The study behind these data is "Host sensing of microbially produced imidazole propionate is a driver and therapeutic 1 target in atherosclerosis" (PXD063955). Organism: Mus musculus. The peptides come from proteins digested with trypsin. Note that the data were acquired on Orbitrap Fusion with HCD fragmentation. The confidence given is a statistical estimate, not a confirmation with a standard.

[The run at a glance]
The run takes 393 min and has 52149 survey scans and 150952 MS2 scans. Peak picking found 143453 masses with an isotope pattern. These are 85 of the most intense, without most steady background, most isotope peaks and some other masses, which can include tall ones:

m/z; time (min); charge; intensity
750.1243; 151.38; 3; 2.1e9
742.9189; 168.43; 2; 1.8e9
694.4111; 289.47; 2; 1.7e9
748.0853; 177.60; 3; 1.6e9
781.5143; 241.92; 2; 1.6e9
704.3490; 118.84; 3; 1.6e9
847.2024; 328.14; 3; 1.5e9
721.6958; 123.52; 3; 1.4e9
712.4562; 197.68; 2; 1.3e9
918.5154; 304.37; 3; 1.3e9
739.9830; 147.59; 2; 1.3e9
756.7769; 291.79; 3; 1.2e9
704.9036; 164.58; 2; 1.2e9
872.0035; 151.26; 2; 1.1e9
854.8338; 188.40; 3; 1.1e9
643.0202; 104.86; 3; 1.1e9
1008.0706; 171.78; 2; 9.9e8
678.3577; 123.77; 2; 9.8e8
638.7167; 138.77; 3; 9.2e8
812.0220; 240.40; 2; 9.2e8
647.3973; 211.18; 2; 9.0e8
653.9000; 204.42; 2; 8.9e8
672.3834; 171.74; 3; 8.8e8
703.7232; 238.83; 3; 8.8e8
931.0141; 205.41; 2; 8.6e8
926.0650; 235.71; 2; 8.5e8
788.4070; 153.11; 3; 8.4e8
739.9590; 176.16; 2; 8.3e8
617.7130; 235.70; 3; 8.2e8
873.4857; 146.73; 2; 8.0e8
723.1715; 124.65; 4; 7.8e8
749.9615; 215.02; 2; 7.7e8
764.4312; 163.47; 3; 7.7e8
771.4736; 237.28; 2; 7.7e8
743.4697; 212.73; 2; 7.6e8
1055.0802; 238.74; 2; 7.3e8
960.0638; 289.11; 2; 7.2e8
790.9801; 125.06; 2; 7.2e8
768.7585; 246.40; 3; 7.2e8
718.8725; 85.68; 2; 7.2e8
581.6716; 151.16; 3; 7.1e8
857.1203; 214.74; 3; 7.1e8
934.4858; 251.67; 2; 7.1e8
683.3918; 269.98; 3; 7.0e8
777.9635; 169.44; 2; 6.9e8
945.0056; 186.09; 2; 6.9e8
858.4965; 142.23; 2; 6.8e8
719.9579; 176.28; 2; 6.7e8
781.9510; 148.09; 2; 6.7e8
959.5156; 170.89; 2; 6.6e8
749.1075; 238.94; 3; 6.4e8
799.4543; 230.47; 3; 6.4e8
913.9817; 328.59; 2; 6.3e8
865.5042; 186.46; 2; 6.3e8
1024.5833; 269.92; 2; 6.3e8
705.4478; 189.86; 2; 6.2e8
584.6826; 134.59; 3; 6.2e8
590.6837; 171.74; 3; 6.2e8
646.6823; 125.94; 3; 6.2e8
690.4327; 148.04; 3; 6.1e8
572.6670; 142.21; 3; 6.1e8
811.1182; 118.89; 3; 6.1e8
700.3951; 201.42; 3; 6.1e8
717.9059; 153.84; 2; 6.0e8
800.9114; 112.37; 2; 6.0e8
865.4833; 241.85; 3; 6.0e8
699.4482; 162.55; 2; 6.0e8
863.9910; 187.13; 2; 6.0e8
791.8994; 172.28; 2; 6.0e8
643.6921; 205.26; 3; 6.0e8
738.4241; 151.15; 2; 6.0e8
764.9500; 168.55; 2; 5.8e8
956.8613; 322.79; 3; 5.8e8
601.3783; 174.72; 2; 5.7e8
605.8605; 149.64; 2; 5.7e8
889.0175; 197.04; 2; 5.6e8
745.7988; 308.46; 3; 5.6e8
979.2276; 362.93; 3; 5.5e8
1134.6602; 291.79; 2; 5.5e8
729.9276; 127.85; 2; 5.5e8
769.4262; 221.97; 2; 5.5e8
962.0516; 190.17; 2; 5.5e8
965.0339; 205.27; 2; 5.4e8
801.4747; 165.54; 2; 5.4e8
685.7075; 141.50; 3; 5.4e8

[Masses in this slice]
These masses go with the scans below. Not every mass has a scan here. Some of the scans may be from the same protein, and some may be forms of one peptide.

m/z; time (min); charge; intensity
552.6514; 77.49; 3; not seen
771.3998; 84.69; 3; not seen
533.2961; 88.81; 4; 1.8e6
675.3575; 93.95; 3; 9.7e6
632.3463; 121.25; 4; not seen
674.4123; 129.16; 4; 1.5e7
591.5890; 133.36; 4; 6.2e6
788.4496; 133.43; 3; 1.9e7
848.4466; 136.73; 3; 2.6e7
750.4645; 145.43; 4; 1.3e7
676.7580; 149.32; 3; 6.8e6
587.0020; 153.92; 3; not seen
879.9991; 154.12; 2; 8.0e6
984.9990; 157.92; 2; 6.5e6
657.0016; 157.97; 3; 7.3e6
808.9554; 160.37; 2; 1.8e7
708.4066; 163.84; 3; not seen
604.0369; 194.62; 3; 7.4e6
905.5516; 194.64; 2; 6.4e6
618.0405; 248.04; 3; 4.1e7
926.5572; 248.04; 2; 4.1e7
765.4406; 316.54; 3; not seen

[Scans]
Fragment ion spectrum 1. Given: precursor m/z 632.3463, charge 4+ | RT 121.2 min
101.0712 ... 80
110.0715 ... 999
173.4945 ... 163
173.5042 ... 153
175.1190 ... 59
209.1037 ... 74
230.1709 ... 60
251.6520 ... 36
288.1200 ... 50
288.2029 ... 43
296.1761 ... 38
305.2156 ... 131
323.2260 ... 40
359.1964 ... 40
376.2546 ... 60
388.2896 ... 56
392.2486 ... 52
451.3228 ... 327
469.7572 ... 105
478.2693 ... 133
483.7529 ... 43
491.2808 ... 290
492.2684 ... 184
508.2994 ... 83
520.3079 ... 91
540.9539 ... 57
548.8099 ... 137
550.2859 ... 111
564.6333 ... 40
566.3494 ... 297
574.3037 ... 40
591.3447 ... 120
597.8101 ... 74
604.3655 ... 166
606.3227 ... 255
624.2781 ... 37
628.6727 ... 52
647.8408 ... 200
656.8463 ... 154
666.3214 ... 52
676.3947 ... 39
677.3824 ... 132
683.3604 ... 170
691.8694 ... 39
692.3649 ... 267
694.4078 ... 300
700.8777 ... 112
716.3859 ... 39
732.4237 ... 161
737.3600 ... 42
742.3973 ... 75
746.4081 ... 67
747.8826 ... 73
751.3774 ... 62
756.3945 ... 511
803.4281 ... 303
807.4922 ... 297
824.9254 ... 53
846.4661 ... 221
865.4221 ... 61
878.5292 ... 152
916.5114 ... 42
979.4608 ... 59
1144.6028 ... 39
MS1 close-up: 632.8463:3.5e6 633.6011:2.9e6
What each peak is: y1 (451.3228) | y2 (566.3494) | y3 (694.4078) | y4 (807.4922) | y5 (878.5292) | y6^2 (508.2994) | b1 (376.2546) | b2 (491.2808) | b3 (604.3655) | b4 (732.4237) | b5 (846.4661) | b6^2 (492.2684) | b7^2 (548.8099) | b8^2 (606.3227) | b9^2 (656.8463) | b10^2 (692.3649) | b11^2 (756.3945) | b12^2 (824.9254) | b12^3 (550.2859) | y3-18 (676.3947) | y3-17 (677.3824) | b6-17^2 (483.7529) | b8-17^2 (597.8101) | b9-18^2 (647.8408) | b10-18^2 (683.3604) | b11-17^2 (747.8826) | int(HA) (209.1037) | int(DTA) (288.1200) | imm. Q (101.0712) | imm. H (110.0715) | whole tag (305.2156)
Assignment: [TMTpro]-ADLQNHLDTAQHALQDK[TMTpro]
Match confidence: firm, 99%
Source protein: Early endosome antigen 1 (Eea1, Q8BL66)

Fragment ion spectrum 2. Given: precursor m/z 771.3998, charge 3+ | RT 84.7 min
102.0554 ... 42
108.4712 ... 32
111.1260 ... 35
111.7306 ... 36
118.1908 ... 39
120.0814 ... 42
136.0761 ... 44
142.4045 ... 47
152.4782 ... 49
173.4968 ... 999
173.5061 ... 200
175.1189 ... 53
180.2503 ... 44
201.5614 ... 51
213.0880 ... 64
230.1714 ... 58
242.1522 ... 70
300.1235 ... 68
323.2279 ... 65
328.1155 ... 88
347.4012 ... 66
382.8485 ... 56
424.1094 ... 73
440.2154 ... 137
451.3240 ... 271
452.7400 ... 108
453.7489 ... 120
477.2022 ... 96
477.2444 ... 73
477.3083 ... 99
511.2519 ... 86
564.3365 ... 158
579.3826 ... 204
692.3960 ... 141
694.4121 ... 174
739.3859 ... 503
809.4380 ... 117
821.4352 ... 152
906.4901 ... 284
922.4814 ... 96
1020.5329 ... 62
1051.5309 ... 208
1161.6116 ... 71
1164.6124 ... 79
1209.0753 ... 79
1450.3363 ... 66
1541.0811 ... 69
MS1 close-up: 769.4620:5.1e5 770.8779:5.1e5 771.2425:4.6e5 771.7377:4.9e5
What each peak is: y1 (451.3240) | y3 (579.3826) | y4 (694.4121) | y5 (809.4380) | y6 (906.4901) | y6^2 (453.7489) | y7 (1020.5329) | b2 (477.3083) | b3 (564.3365) | b4 (692.3960) | b5 (821.4352) | b6 (922.4814) | b7 (1051.5309) | b8 (1164.6124) | int(PDD) (328.1155) | imm. E (102.0554)
Assignment: [TMTpro]-TASQETELQNPDDGAK[TMTpro]
Match confidence: firm, 99%
Source protein: Proliferation marker protein Ki-67 (Mki67, E9PVX6)

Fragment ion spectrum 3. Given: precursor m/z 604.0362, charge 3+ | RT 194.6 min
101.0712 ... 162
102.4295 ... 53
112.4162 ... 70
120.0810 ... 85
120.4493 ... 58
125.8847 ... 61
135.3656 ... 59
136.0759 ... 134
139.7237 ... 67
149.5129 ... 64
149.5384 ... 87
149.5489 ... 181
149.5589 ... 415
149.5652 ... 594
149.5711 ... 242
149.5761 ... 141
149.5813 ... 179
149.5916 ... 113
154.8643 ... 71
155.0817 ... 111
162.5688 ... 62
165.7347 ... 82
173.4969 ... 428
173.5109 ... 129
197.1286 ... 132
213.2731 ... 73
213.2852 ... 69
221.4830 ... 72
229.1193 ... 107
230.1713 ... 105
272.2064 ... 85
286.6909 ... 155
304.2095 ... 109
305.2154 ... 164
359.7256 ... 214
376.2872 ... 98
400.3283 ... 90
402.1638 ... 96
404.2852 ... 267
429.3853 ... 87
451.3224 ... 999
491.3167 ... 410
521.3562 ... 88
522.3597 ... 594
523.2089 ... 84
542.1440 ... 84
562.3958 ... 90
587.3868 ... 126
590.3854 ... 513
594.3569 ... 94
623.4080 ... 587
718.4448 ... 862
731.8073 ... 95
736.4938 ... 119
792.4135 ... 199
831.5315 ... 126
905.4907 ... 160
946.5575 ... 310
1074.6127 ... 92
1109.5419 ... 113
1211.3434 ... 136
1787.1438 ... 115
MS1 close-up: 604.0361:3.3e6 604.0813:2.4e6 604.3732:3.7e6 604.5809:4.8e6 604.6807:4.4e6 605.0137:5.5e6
What each peak is: y1 (451.3224) | y2 (522.3597) | y3 (623.4080) | y4 (736.4938) | b1 (404.2852) | b2 (491.3167) | b3 (590.3854) | b4 (718.4448) | b5 (831.5315) | b6 (946.5575) | b7 (1074.6127) | a1 (376.2872) | a3 (562.3958) | int(LD) (229.1193) | imm. Q (101.0712) | whole tag (305.2154)
Assignment: [TMTpro]-VSVQLDQLTAK[TMTpro]
Match confidence: firm, 99%
Source protein: Early endosome antigen 1 (Eea1, Q8BL66)

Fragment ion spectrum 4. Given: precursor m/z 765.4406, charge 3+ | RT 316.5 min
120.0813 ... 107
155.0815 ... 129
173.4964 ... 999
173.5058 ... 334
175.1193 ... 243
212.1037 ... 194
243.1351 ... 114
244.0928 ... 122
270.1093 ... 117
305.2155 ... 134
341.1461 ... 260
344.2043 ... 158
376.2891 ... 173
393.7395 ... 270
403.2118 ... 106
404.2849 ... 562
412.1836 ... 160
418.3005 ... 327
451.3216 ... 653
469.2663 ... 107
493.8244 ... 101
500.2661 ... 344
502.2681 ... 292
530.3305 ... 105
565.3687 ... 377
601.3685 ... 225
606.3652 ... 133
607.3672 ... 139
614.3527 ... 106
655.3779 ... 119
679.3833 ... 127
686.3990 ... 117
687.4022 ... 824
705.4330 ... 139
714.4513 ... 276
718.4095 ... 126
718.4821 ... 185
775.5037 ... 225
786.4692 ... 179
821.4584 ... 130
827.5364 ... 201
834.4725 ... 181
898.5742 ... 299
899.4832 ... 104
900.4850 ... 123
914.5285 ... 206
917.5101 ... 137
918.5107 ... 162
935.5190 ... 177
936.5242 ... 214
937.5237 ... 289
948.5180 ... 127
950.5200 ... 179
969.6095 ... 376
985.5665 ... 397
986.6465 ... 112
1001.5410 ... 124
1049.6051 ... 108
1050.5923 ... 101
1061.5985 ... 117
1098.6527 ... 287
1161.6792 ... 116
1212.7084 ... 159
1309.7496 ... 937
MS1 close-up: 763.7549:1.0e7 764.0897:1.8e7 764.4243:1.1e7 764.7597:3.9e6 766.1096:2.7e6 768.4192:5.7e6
What each peak is: y1 (175.1193) | y4 (530.3305) | y5 (601.3685) | y6 (714.4513) | y7 (827.5364) | y8 (898.5742) | y9 (969.6095) | y10 (1098.6527) | y12 (1309.7496) | y12^2 (655.3779) | b1 (404.2849) | b4 (687.4022) | b5 (786.4692) | b7 (914.5285) | b8 (985.5665) | a1 (376.2891) | int(PNE) (341.1461) | int(APNE) (412.1836) | whole tag (305.2155)
Assignment: [TMTpro]-VPEGVAGAPNEAALLALIER
Match confidence: firm, 99%
Source protein: RNA-binding protein 47 (Rbm47, Q91WT8)

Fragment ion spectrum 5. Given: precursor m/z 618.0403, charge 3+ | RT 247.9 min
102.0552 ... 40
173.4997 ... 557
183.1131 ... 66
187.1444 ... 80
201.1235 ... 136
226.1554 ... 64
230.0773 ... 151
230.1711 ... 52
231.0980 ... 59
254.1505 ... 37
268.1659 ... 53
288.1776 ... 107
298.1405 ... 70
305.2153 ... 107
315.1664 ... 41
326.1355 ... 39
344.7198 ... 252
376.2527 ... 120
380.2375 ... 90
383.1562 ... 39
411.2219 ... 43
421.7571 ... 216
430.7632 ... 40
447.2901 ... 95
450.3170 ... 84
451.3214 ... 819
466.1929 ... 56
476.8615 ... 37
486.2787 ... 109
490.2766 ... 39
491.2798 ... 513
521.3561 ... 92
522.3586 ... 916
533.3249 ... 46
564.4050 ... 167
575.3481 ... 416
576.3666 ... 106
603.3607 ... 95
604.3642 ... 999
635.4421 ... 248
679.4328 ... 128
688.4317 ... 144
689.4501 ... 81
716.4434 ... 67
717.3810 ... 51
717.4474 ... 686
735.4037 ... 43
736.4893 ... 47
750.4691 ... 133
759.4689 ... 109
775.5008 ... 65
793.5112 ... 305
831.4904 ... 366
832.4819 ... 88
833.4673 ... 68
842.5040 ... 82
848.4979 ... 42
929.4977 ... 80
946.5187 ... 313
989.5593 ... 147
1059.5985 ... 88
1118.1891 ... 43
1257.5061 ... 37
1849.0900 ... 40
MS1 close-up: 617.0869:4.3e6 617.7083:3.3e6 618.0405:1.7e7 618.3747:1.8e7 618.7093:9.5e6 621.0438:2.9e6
What each peak is: y1 (451.3214) | y2 (564.4050) | y3 (679.4328) | y4 (750.4691) | b1 (376.2527) | b2 (447.2901) | b3 (575.3481) | b4 (688.4317) | b5 (759.4689) | b7 (989.5593) | b6-18 (842.5040) | imm. E (102.0552) | whole tag (305.2153)
Assignment: [TMTpro]-AAQLATEIADIK[TMTpro]
Match confidence: firm, 99%
Source protein: Early endosome antigen 1 (Eea1, Q8BL66)

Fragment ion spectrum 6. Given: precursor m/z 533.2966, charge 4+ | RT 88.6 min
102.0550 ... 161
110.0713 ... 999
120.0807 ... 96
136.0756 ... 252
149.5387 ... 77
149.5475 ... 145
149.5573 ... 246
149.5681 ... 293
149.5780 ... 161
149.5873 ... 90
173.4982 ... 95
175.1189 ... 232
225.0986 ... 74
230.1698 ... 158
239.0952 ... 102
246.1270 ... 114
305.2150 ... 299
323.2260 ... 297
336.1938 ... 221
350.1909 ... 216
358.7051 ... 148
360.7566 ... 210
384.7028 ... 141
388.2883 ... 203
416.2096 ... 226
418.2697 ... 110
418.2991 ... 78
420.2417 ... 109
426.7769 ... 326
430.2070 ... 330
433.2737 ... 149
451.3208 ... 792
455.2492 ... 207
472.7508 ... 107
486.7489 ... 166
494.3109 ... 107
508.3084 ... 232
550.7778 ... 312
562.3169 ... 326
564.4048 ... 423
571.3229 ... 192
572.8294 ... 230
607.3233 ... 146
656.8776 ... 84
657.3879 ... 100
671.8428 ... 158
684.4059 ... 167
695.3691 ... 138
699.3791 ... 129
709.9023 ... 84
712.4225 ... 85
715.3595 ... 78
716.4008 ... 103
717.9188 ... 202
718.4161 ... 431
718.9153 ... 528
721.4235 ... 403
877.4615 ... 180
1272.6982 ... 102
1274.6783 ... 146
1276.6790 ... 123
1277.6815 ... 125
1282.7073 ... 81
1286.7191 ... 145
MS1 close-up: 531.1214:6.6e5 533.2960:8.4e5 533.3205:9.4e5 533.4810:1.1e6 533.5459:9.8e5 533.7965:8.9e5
What each peak is: y1 (451.3208) | y2 (564.4048) | y9^2 (716.4008) | y9^4 (358.7051) | b1 (433.2737) | b2 (562.3169) | b3 (699.3791) | b3^2 (350.1909) | b4^2 (430.2070) | b5^2 (486.7489) | b6^2 (550.7778) | b7^2 (607.3233) | b8^2 (671.8428) | b9^2 (715.3595) | imm. E (102.0550) | imm. H (110.0713) | whole tag (305.2150)
Assignment: [TMTpro]-QEHC[Carbamidomethyl]IQLESHLK[TMTpro]
Match confidence: firm, 99%
Source protein: Early endosome antigen 1 (Eea1, Q8BL66)

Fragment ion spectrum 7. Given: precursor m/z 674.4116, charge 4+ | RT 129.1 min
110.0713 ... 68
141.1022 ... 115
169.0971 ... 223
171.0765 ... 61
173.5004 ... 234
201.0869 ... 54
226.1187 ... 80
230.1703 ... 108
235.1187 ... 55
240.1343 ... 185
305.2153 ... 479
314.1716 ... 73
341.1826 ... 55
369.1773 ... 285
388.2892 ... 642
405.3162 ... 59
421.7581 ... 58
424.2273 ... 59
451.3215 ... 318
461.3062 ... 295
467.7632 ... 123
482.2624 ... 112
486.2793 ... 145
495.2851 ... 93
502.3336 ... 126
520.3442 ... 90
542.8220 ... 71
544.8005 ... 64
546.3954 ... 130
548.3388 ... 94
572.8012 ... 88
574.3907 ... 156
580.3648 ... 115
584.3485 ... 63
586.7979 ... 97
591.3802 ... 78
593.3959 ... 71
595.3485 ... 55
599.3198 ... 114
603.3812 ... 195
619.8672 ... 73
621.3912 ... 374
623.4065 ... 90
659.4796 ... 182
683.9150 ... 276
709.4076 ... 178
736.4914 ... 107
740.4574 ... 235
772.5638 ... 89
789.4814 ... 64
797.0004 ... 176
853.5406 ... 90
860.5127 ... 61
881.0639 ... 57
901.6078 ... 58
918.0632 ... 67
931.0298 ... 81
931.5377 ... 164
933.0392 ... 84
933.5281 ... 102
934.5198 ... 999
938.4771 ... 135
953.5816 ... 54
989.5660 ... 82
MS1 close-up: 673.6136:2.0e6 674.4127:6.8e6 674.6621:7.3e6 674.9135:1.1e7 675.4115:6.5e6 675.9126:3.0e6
What each peak is: y1 (451.3215) | y2 (580.3648) | y3 (709.4076) | y5 (934.5198) | y5^2 (467.7632) | y6^2 (683.9150) | y7^2 (740.4574) | y8^2 (797.0004) | y9^2 (853.5406) | y10^2 (918.0632) | y11^2 (953.5816) | b3 (621.3912) | b5 (789.4814) | b6 (860.5127) | b7 (989.5660) | b7^2 (495.2851) | b11^2 (881.0639) | b2-18 (171.0765) | b3-18 (603.3812) | b6-18^2 (421.7581) | b7-18^2 (486.2793) | b8-18^2 (542.8220) | a3 (593.3959) | int(PA-28) (141.1022) | int(PA) (169.0971) | int(AE) (201.0869) | int(PQ) (226.1187) | int(PAA) (240.1343) | int(AEI) (314.1716) | int(PAAE) (369.1773) | int(PAAEI) (482.2624) | int(SK[TMTpro]-18) (502.3336) | int(SK[TMTpro]) (520.3442) | int(IK[TMTpro]) (546.3954) | int(PAAEIL) (595.3485) | int(LIK[TMTpro]) (659.4796) | int(ILIK[TMTpro]) (772.5638) | whole tag (305.2153)
Assignment: TSK[TMTpro]PAAEILIK[TMTpro]PQEEK[TMTpro]
Match confidence: firm, 99%
Source protein: Proliferation marker protein Ki-67 (Mki67, E9PVX6)

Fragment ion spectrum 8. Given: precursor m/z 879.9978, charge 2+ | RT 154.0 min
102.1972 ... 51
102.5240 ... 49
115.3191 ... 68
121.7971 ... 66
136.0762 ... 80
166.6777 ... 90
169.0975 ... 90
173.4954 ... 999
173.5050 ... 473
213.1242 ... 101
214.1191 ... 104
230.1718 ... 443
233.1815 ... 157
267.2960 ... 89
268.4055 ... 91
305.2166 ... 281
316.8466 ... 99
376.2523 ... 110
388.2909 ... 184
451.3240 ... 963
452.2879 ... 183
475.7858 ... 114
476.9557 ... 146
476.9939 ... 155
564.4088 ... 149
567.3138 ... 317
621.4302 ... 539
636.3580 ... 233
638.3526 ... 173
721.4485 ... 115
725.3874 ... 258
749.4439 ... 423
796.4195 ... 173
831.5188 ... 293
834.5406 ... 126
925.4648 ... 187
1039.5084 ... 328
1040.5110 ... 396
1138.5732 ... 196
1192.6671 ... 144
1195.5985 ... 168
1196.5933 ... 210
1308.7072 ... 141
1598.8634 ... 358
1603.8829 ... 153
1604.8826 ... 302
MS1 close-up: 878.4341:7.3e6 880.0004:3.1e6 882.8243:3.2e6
What each peak is: y1 (451.3240) | y2 (564.4088) | y3 (621.4302) | y5 (834.5406) | b1 (452.2879) | b2 (567.3138) | b3 (638.3526) | b4 (725.3874) | b5 (796.4195) | b6 (925.4648) | b7 (1039.5084) | b8 (1138.5732) | b9 (1195.5985) | whole tag (305.2166) | b7 isotope (1040.5110) | b9 isotope (1196.5933)
Assignment: [TMTpro]-FDASAENVGIK[TMTpro]
Match confidence: firm, 99%
Source protein: Proliferation marker protein Ki-67 (Mki67, E9PVX6)

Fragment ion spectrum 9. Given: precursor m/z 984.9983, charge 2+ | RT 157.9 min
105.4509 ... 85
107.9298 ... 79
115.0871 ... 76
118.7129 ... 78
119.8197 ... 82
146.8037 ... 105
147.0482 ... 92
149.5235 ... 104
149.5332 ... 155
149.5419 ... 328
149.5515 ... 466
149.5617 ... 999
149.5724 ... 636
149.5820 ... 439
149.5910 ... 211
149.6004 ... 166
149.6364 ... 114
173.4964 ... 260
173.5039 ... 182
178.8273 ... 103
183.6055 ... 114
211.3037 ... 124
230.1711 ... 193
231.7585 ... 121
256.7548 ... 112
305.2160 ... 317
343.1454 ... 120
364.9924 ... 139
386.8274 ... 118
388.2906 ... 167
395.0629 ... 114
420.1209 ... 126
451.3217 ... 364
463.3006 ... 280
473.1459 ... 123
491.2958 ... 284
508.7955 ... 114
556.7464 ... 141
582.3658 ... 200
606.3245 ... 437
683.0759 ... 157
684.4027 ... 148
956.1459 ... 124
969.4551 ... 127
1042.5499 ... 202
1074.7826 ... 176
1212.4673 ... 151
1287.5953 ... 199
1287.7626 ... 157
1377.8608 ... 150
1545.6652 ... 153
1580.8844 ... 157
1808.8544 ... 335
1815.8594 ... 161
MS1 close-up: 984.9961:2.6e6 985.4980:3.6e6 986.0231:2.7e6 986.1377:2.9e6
What each peak is: y1 (451.3217) | y2 (582.3658) | y6 (1042.5499) | b1 (491.2958) | b2 (606.3245) | a1 (463.3006) | whole tag (305.2160)
Assignment: [TMTpro]-WDYSATEETMK[TMTpro]
Match confidence: firm, 99%
Source protein: Lariat debranching enzyme (Dbr1, Q923B1)

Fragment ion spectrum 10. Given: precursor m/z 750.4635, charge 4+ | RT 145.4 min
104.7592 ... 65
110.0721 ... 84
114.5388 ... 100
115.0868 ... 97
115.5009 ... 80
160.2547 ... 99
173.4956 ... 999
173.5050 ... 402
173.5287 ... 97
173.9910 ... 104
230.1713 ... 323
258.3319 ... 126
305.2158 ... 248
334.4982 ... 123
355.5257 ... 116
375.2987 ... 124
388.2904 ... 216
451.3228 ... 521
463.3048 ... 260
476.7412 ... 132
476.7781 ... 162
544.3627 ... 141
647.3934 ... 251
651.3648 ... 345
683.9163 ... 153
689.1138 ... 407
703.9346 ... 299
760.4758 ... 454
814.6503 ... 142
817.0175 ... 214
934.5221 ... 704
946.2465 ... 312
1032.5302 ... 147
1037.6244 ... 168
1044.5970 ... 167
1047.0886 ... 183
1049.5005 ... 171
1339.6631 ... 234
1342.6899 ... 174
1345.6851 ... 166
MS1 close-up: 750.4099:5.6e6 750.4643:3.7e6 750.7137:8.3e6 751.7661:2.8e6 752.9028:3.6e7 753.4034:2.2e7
Relative to scan 7, this peptide measures about 304.21 Da heavier. Recurring here: scan 7's y1, y5 and y6^2. Shifted by that mass, divided by the ion's charge: that scan's b7^2 to 647.3934.
What each peak is: y1 (451.3228) | y5 (934.5221) | y6^2 (683.9163) | y13^2 (1037.6244) | b3^2 (463.3048) | b7^2 (647.3934) | b8^2 (703.9346) | b9^2 (760.4758) | b10^2 (817.0175) | b11^3 (689.1138) | whole tag (305.2158)
Assignment: [TMTpro]-TSK[TMTpro]PAAEILIK[TMTpro]PQEEK[TMTpro]
Match confidence: good, 90%
Source protein: Proliferation marker protein Ki-67 (Mki67, E9PVX6)

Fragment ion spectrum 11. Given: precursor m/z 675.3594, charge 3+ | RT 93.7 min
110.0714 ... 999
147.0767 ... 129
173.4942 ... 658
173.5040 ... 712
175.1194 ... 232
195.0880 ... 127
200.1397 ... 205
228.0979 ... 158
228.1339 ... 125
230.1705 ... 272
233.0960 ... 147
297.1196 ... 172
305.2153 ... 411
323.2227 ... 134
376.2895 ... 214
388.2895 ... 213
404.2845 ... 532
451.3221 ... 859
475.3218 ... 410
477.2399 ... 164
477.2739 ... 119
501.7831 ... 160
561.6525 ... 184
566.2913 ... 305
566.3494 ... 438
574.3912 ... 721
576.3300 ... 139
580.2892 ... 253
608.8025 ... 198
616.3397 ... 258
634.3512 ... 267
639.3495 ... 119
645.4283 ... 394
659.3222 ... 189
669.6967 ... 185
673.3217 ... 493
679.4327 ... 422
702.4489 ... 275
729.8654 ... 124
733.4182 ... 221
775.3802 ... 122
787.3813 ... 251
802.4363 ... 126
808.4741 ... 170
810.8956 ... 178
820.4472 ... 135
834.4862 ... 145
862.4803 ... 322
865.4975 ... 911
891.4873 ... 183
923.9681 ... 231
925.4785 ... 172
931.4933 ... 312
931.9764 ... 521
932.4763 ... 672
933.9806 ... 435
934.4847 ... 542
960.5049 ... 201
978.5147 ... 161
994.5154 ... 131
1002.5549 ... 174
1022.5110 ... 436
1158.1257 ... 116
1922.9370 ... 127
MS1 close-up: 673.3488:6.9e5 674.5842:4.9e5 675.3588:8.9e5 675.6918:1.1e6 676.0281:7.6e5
What each peak is: y1 (451.3221) | y2 (566.3494) | y3 (679.4327) | y4 (808.4741) | y5 (865.4975) | y6 (1002.5549) | y6^2 (501.7831) | y11^2 (775.3802) | y12^2 (810.8956) | b1 (404.2845) | b2 (475.3218) | b3 (574.3912) | b4 (645.4283) | b5 (702.4489) | b6 (862.4803) | b7 (1022.5110) | b8^2 (580.2892) | b9^2 (608.8025) | b10^2 (673.3217) | b11^2 (729.8654) | b12^2 (787.3813) | a1 (376.2895) | a6 (834.4862) | a7 (994.5154) | int(HG) (195.0880) | int(VAG) (228.1339) | imm. H (110.0714) | whole tag (305.2153)
Assignment: [TMTpro]-VAVAGC[Carbamidomethyl]C[Carbamidomethyl]HGELDK[TMTpro]
Match confidence: firm, 99%
Source protein: Lariat debranching enzyme (Dbr1, Q923B1)

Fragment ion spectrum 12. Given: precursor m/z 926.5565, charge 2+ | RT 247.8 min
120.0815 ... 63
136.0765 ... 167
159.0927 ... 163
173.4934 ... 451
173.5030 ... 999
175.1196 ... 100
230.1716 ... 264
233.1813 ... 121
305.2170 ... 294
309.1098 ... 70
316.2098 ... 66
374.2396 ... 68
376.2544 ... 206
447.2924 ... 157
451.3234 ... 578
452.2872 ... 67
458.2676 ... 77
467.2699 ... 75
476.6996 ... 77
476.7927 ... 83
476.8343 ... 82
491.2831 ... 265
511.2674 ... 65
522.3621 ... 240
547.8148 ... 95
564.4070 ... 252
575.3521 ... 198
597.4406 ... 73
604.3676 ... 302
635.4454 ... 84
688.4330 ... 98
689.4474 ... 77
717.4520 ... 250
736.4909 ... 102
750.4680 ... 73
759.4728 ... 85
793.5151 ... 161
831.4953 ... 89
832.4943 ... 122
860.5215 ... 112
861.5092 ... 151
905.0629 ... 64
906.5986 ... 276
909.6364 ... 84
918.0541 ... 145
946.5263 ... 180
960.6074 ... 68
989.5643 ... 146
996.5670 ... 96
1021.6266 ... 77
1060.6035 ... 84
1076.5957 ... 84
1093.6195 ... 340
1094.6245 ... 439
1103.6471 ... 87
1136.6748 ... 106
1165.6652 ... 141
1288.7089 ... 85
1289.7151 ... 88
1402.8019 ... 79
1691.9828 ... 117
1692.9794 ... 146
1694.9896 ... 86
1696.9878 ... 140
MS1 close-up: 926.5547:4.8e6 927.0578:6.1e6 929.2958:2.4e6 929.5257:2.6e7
The same neutral mass as scan 5, in a different charge state and at about the same time. Recurring here: scan 5's b2, b3, b4, b5, b7, y1, y2 and y4.
What each peak is: y1 (451.3234) | y2 (564.4070) | y4 (750.4680) | b1 (376.2544) | b2 (447.2924) | b3 (575.3521) | b4 (688.4330) | b5 (759.4728) | b6 (860.5215) | b7 (989.5643) | b10 (1288.7089) | precursor-17^2 (918.0541) | whole tag (305.2170) | b10 isotope (1289.7151)
Assignment: [TMTpro]-AAQLATEIADIK[TMTpro]
Match confidence: firm, 98%
Source protein: Early endosome antigen 1 (Eea1, Q8BL66)

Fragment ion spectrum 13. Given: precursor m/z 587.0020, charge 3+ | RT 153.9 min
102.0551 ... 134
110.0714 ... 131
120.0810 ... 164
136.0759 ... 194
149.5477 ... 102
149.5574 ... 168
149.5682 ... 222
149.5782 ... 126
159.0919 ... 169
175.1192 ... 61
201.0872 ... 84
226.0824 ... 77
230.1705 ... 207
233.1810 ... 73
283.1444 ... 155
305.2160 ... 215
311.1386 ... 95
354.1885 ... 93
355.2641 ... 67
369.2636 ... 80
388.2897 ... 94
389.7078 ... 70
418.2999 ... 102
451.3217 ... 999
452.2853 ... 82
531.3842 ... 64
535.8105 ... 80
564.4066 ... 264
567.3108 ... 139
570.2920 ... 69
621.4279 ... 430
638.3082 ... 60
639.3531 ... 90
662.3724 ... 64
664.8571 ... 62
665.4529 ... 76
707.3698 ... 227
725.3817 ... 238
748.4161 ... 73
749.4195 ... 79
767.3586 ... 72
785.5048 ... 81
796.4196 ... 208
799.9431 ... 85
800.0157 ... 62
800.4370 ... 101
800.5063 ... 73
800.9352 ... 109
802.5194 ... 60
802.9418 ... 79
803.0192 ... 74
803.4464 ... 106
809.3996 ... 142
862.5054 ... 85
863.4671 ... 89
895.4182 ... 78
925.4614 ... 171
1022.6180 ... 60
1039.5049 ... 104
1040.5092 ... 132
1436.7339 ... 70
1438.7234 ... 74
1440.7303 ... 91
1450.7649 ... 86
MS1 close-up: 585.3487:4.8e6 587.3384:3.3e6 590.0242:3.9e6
Same neutral mass as scan 8, in a different charge state and at about the same time. Recurring here: scan 8's b2, b4, b5, b6, b7, y1, y2 and y3.
What each peak is: y1 (451.3217) | y2 (564.4066) | y3 (621.4279) | b1 (452.2853) | b2 (567.3108) | b4 (725.3817) | b5 (796.4196) | b6 (925.4614) | b7 (1039.5049) | b4-18 (707.3698) | imm. E (102.0551) | imm. F (120.0810) | whole tag (305.2160) | b7 isotope (1040.5092)
Assignment: [TMTpro]-FDASAENVGIK[TMTpro]
Match confidence: firm, 99%
Source protein: Proliferation marker protein Ki-67 (Mki67, E9PVX6)

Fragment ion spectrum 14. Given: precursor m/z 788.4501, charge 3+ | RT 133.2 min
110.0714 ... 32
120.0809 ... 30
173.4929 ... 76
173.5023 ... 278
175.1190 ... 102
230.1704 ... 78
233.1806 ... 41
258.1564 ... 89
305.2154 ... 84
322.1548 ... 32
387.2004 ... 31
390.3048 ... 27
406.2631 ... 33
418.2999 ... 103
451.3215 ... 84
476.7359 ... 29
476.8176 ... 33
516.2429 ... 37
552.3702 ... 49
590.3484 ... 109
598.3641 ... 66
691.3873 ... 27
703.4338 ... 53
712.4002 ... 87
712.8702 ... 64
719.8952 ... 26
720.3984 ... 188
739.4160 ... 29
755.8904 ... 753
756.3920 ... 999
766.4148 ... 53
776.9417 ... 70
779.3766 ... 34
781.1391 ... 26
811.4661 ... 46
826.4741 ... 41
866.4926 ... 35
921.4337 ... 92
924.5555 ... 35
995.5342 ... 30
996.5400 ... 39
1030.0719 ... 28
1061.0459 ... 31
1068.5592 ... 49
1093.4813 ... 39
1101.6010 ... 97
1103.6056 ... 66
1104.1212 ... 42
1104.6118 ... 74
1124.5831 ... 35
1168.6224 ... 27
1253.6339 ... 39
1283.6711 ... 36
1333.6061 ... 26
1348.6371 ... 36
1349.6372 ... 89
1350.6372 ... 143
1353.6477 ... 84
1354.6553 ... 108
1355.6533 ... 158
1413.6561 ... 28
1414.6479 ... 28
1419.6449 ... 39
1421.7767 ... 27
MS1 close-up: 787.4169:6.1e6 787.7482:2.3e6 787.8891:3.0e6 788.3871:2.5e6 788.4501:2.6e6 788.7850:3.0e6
What each peak is: y1 (451.3215) | y2 (552.3702) | y3 (712.4002) | y4 (811.4661) | y5 (924.5555) | y7 (1168.6224) | b1 (406.2631) | b5^2 (598.3641) | b7^2 (720.3984) | b8^2 (776.9417) | b9^2 (826.4741) | b7-18 (1421.7767) | whole tag (305.2154)
Assignment: [TMTpro]-TLK[TMTpro]EDEDIVC[Carbamidomethyl]TK[TMTpro]
Match confidence: good, 90%
Source protein: Proliferation marker protein Ki-67 (Mki67, E9PVX6)

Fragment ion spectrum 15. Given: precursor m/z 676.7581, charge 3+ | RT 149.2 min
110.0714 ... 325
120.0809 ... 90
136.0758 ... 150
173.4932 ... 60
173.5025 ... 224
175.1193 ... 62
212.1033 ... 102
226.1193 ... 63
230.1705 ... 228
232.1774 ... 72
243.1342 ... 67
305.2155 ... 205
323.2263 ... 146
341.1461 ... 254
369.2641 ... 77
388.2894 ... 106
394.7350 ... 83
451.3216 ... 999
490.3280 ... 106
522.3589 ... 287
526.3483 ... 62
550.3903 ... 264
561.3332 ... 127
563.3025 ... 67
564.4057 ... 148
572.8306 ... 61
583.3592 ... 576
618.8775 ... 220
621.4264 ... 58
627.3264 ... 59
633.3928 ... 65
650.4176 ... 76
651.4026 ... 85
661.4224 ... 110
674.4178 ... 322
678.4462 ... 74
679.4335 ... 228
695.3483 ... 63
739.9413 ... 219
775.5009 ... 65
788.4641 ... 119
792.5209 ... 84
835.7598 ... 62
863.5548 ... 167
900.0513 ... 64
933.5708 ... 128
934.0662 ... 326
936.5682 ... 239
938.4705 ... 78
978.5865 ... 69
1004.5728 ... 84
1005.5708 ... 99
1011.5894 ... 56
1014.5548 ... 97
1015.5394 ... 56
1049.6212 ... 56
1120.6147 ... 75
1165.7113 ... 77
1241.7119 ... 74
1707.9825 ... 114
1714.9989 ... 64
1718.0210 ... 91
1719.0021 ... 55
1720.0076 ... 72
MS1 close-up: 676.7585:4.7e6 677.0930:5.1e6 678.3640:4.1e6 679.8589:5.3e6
What each peak is: y1 (451.3216) | y2 (550.3903) | y3 (679.4335) | y4 (792.5209) | y5 (863.5548) | y6 (978.5865) | y7 (1049.6212) | b1^2 (369.2641) | b3^2 (490.3280) | b5 (1165.7113) | b5^2 (583.3592) | b6^2 (618.8775) | b8^2 (739.9413) | y3-18 (661.4224) | whole tag (305.2155)
Assignment: [TMTpro]-K[TMTpro]LEADALEVK[TMTpro]
Match confidence: firm, 99%
Source protein: Early endosome antigen 1 (Eea1, Q8BL66)

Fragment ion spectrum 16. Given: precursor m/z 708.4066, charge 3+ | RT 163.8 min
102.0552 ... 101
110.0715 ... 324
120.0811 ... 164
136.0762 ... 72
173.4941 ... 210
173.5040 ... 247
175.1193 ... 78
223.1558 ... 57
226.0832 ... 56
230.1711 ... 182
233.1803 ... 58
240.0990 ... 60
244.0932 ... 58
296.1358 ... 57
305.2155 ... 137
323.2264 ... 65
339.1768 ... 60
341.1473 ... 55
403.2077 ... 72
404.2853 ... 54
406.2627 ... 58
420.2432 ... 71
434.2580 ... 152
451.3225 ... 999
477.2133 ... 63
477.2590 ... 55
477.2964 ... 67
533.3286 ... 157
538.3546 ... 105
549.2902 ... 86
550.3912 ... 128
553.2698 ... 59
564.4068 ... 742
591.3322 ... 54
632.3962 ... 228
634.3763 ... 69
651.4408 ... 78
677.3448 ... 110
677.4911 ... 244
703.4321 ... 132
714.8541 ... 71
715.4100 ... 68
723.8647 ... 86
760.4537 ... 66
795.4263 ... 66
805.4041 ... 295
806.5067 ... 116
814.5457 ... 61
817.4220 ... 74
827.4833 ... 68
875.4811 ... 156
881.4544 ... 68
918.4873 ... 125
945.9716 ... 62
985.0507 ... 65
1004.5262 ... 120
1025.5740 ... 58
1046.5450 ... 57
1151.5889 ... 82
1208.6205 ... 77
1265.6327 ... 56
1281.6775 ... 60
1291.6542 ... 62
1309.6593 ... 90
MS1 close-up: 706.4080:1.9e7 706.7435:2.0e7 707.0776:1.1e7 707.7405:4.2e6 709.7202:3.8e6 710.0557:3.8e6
What each peak is: y1 (451.3225) | y2 (564.4068) | y4 (806.5067) | b1 (420.2432) | b2 (549.2902) | b3 (677.3448) | b4 (805.4041) | b5 (918.4873) | b6 (1046.5450) | imm. E (102.0552) | whole tag (305.2155)
Assignment: [TMTpro]-DEQQLQGTINQLK[TMTpro]
Match confidence: firm, 99%
Source protein: Early endosome antigen 1 (Eea1, Q8BL66)

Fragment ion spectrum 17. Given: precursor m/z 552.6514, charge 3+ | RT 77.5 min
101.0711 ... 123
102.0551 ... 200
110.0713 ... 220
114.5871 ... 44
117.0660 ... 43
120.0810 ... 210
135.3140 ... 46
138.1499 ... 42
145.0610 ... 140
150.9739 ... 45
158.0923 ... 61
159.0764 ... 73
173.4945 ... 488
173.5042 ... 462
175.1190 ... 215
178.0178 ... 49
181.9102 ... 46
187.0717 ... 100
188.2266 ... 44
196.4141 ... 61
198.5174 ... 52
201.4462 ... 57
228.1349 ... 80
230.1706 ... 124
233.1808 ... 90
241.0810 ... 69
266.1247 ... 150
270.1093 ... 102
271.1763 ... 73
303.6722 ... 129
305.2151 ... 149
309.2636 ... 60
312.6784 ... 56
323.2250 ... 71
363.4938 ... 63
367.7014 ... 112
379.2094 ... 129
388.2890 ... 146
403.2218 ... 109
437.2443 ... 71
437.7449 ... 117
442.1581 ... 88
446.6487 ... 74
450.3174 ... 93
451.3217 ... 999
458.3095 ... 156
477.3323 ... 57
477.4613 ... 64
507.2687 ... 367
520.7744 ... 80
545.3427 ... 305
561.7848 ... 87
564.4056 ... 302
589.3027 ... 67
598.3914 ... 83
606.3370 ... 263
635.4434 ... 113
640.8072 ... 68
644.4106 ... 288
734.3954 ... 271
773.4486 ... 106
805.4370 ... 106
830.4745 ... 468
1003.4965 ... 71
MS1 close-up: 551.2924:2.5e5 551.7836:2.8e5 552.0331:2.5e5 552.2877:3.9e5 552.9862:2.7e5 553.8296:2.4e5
What each peak is: y1 (451.3217) | y2 (564.4056) | y3 (635.4434) | b2 (266.1247) | b3 (379.2094) | b4 (507.2687) | b5 (606.3370) | b5^2 (303.6722) | b6 (734.3954) | b6^2 (367.7014) | b7 (805.4370) | b7^2 (403.2218) | b9-18 (1003.4965) | imm. Q (101.0711) | imm. E (102.0551) | imm. H (110.0713) | whole tag (305.2151)
Assignment: HQLQVQAESALK[TMTpro]
Match confidence: firm, 99%
Source protein: Early endosome antigen 1 (Eea1, Q8BL66)

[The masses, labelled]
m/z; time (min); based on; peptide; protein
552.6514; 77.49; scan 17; HQLQVQAESALK[TMTpro]; Eea1
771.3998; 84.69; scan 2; [TMTpro]-TASQETELQNPDDGAK[TMTpro]; Mki67
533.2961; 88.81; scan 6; [TMTpro]-QEHC[Carbamidomethyl]IQLESHLK[TMTpro]; Eea1
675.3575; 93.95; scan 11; [TMTpro]-VAVAGC[Carbamidomethyl]C[Carbamidomethyl]HGELDK[TMTpro]; Dbr1
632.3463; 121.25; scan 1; [TMTpro]-ADLQNHLDTAQHALQDK[TMTpro]; Eea1
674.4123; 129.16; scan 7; TSK[TMTpro]PAAEILIK[TMTpro]PQEEK[TMTpro]; Mki67
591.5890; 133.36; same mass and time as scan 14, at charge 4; [TMTpro]-TLK[TMTpro]EDEDIVC[Carbamidomethyl]TK[TMTpro]; Mki67
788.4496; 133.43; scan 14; [TMTpro]-TLK[TMTpro]EDEDIVC[Carbamidomethyl]TK[TMTpro]; Mki67
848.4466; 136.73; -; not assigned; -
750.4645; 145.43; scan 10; [TMTpro]-TSK[TMTpro]PAAEILIK[TMTpro]PQEEK[TMTpro]; Mki67
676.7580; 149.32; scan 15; [TMTpro]-K[TMTpro]LEADALEVK[TMTpro]; Eea1
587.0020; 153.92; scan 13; [TMTpro]-FDASAENVGIK[TMTpro]; Mki67
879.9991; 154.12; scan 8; [TMTpro]-FDASAENVGIK[TMTpro]; Mki67
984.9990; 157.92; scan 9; [TMTpro]-WDYSATEETMK[TMTpro]; Dbr1
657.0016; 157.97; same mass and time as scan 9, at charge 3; [TMTpro]-WDYSATEETMK[TMTpro]; Dbr1
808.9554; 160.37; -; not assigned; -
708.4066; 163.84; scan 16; [TMTpro]-DEQQLQGTINQLK[TMTpro]; Eea1
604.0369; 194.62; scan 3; [TMTpro]-VSVQLDQLTAK[TMTpro]; Eea1
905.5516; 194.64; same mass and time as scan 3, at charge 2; [TMTpro]-VSVQLDQLTAK[TMTpro]; Eea1
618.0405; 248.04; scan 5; [TMTpro]-AAQLATEIADIK[TMTpro]; Eea1
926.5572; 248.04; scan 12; [TMTpro]-AAQLATEIADIK[TMTpro]; Eea1
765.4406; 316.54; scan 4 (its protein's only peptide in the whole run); [TMTpro]-VPEGVAGAPNEAALLALIER; Rbm47 (rests on one peptide)

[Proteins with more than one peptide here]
- Scans 1, 3, 5, 6, 12, 15, 16 and 17: 7 peptides of Early endosome antigen 1 (Eea1, Q8BL66). These scans cover residues 165-176, 663-679, 686-696, 701-712, 734-743, 899-910 and 953-965 of its 1411 residues.
- Scans 2, 7, 8, 10, 13 and 14: 4 peptides of Proliferation marker protein Ki-67 (Mki67, E9PVX6). These scans cover residues 3041-3051, 3059-3074, 3107-3122 and 3160-3171 of its 3177 residues.
- Scans 9 and 11: 2 peptides of Lariat debranching enzyme (Dbr1, Q923B1). These scans cover residues 3-15 and 315-325 of its 550 residues.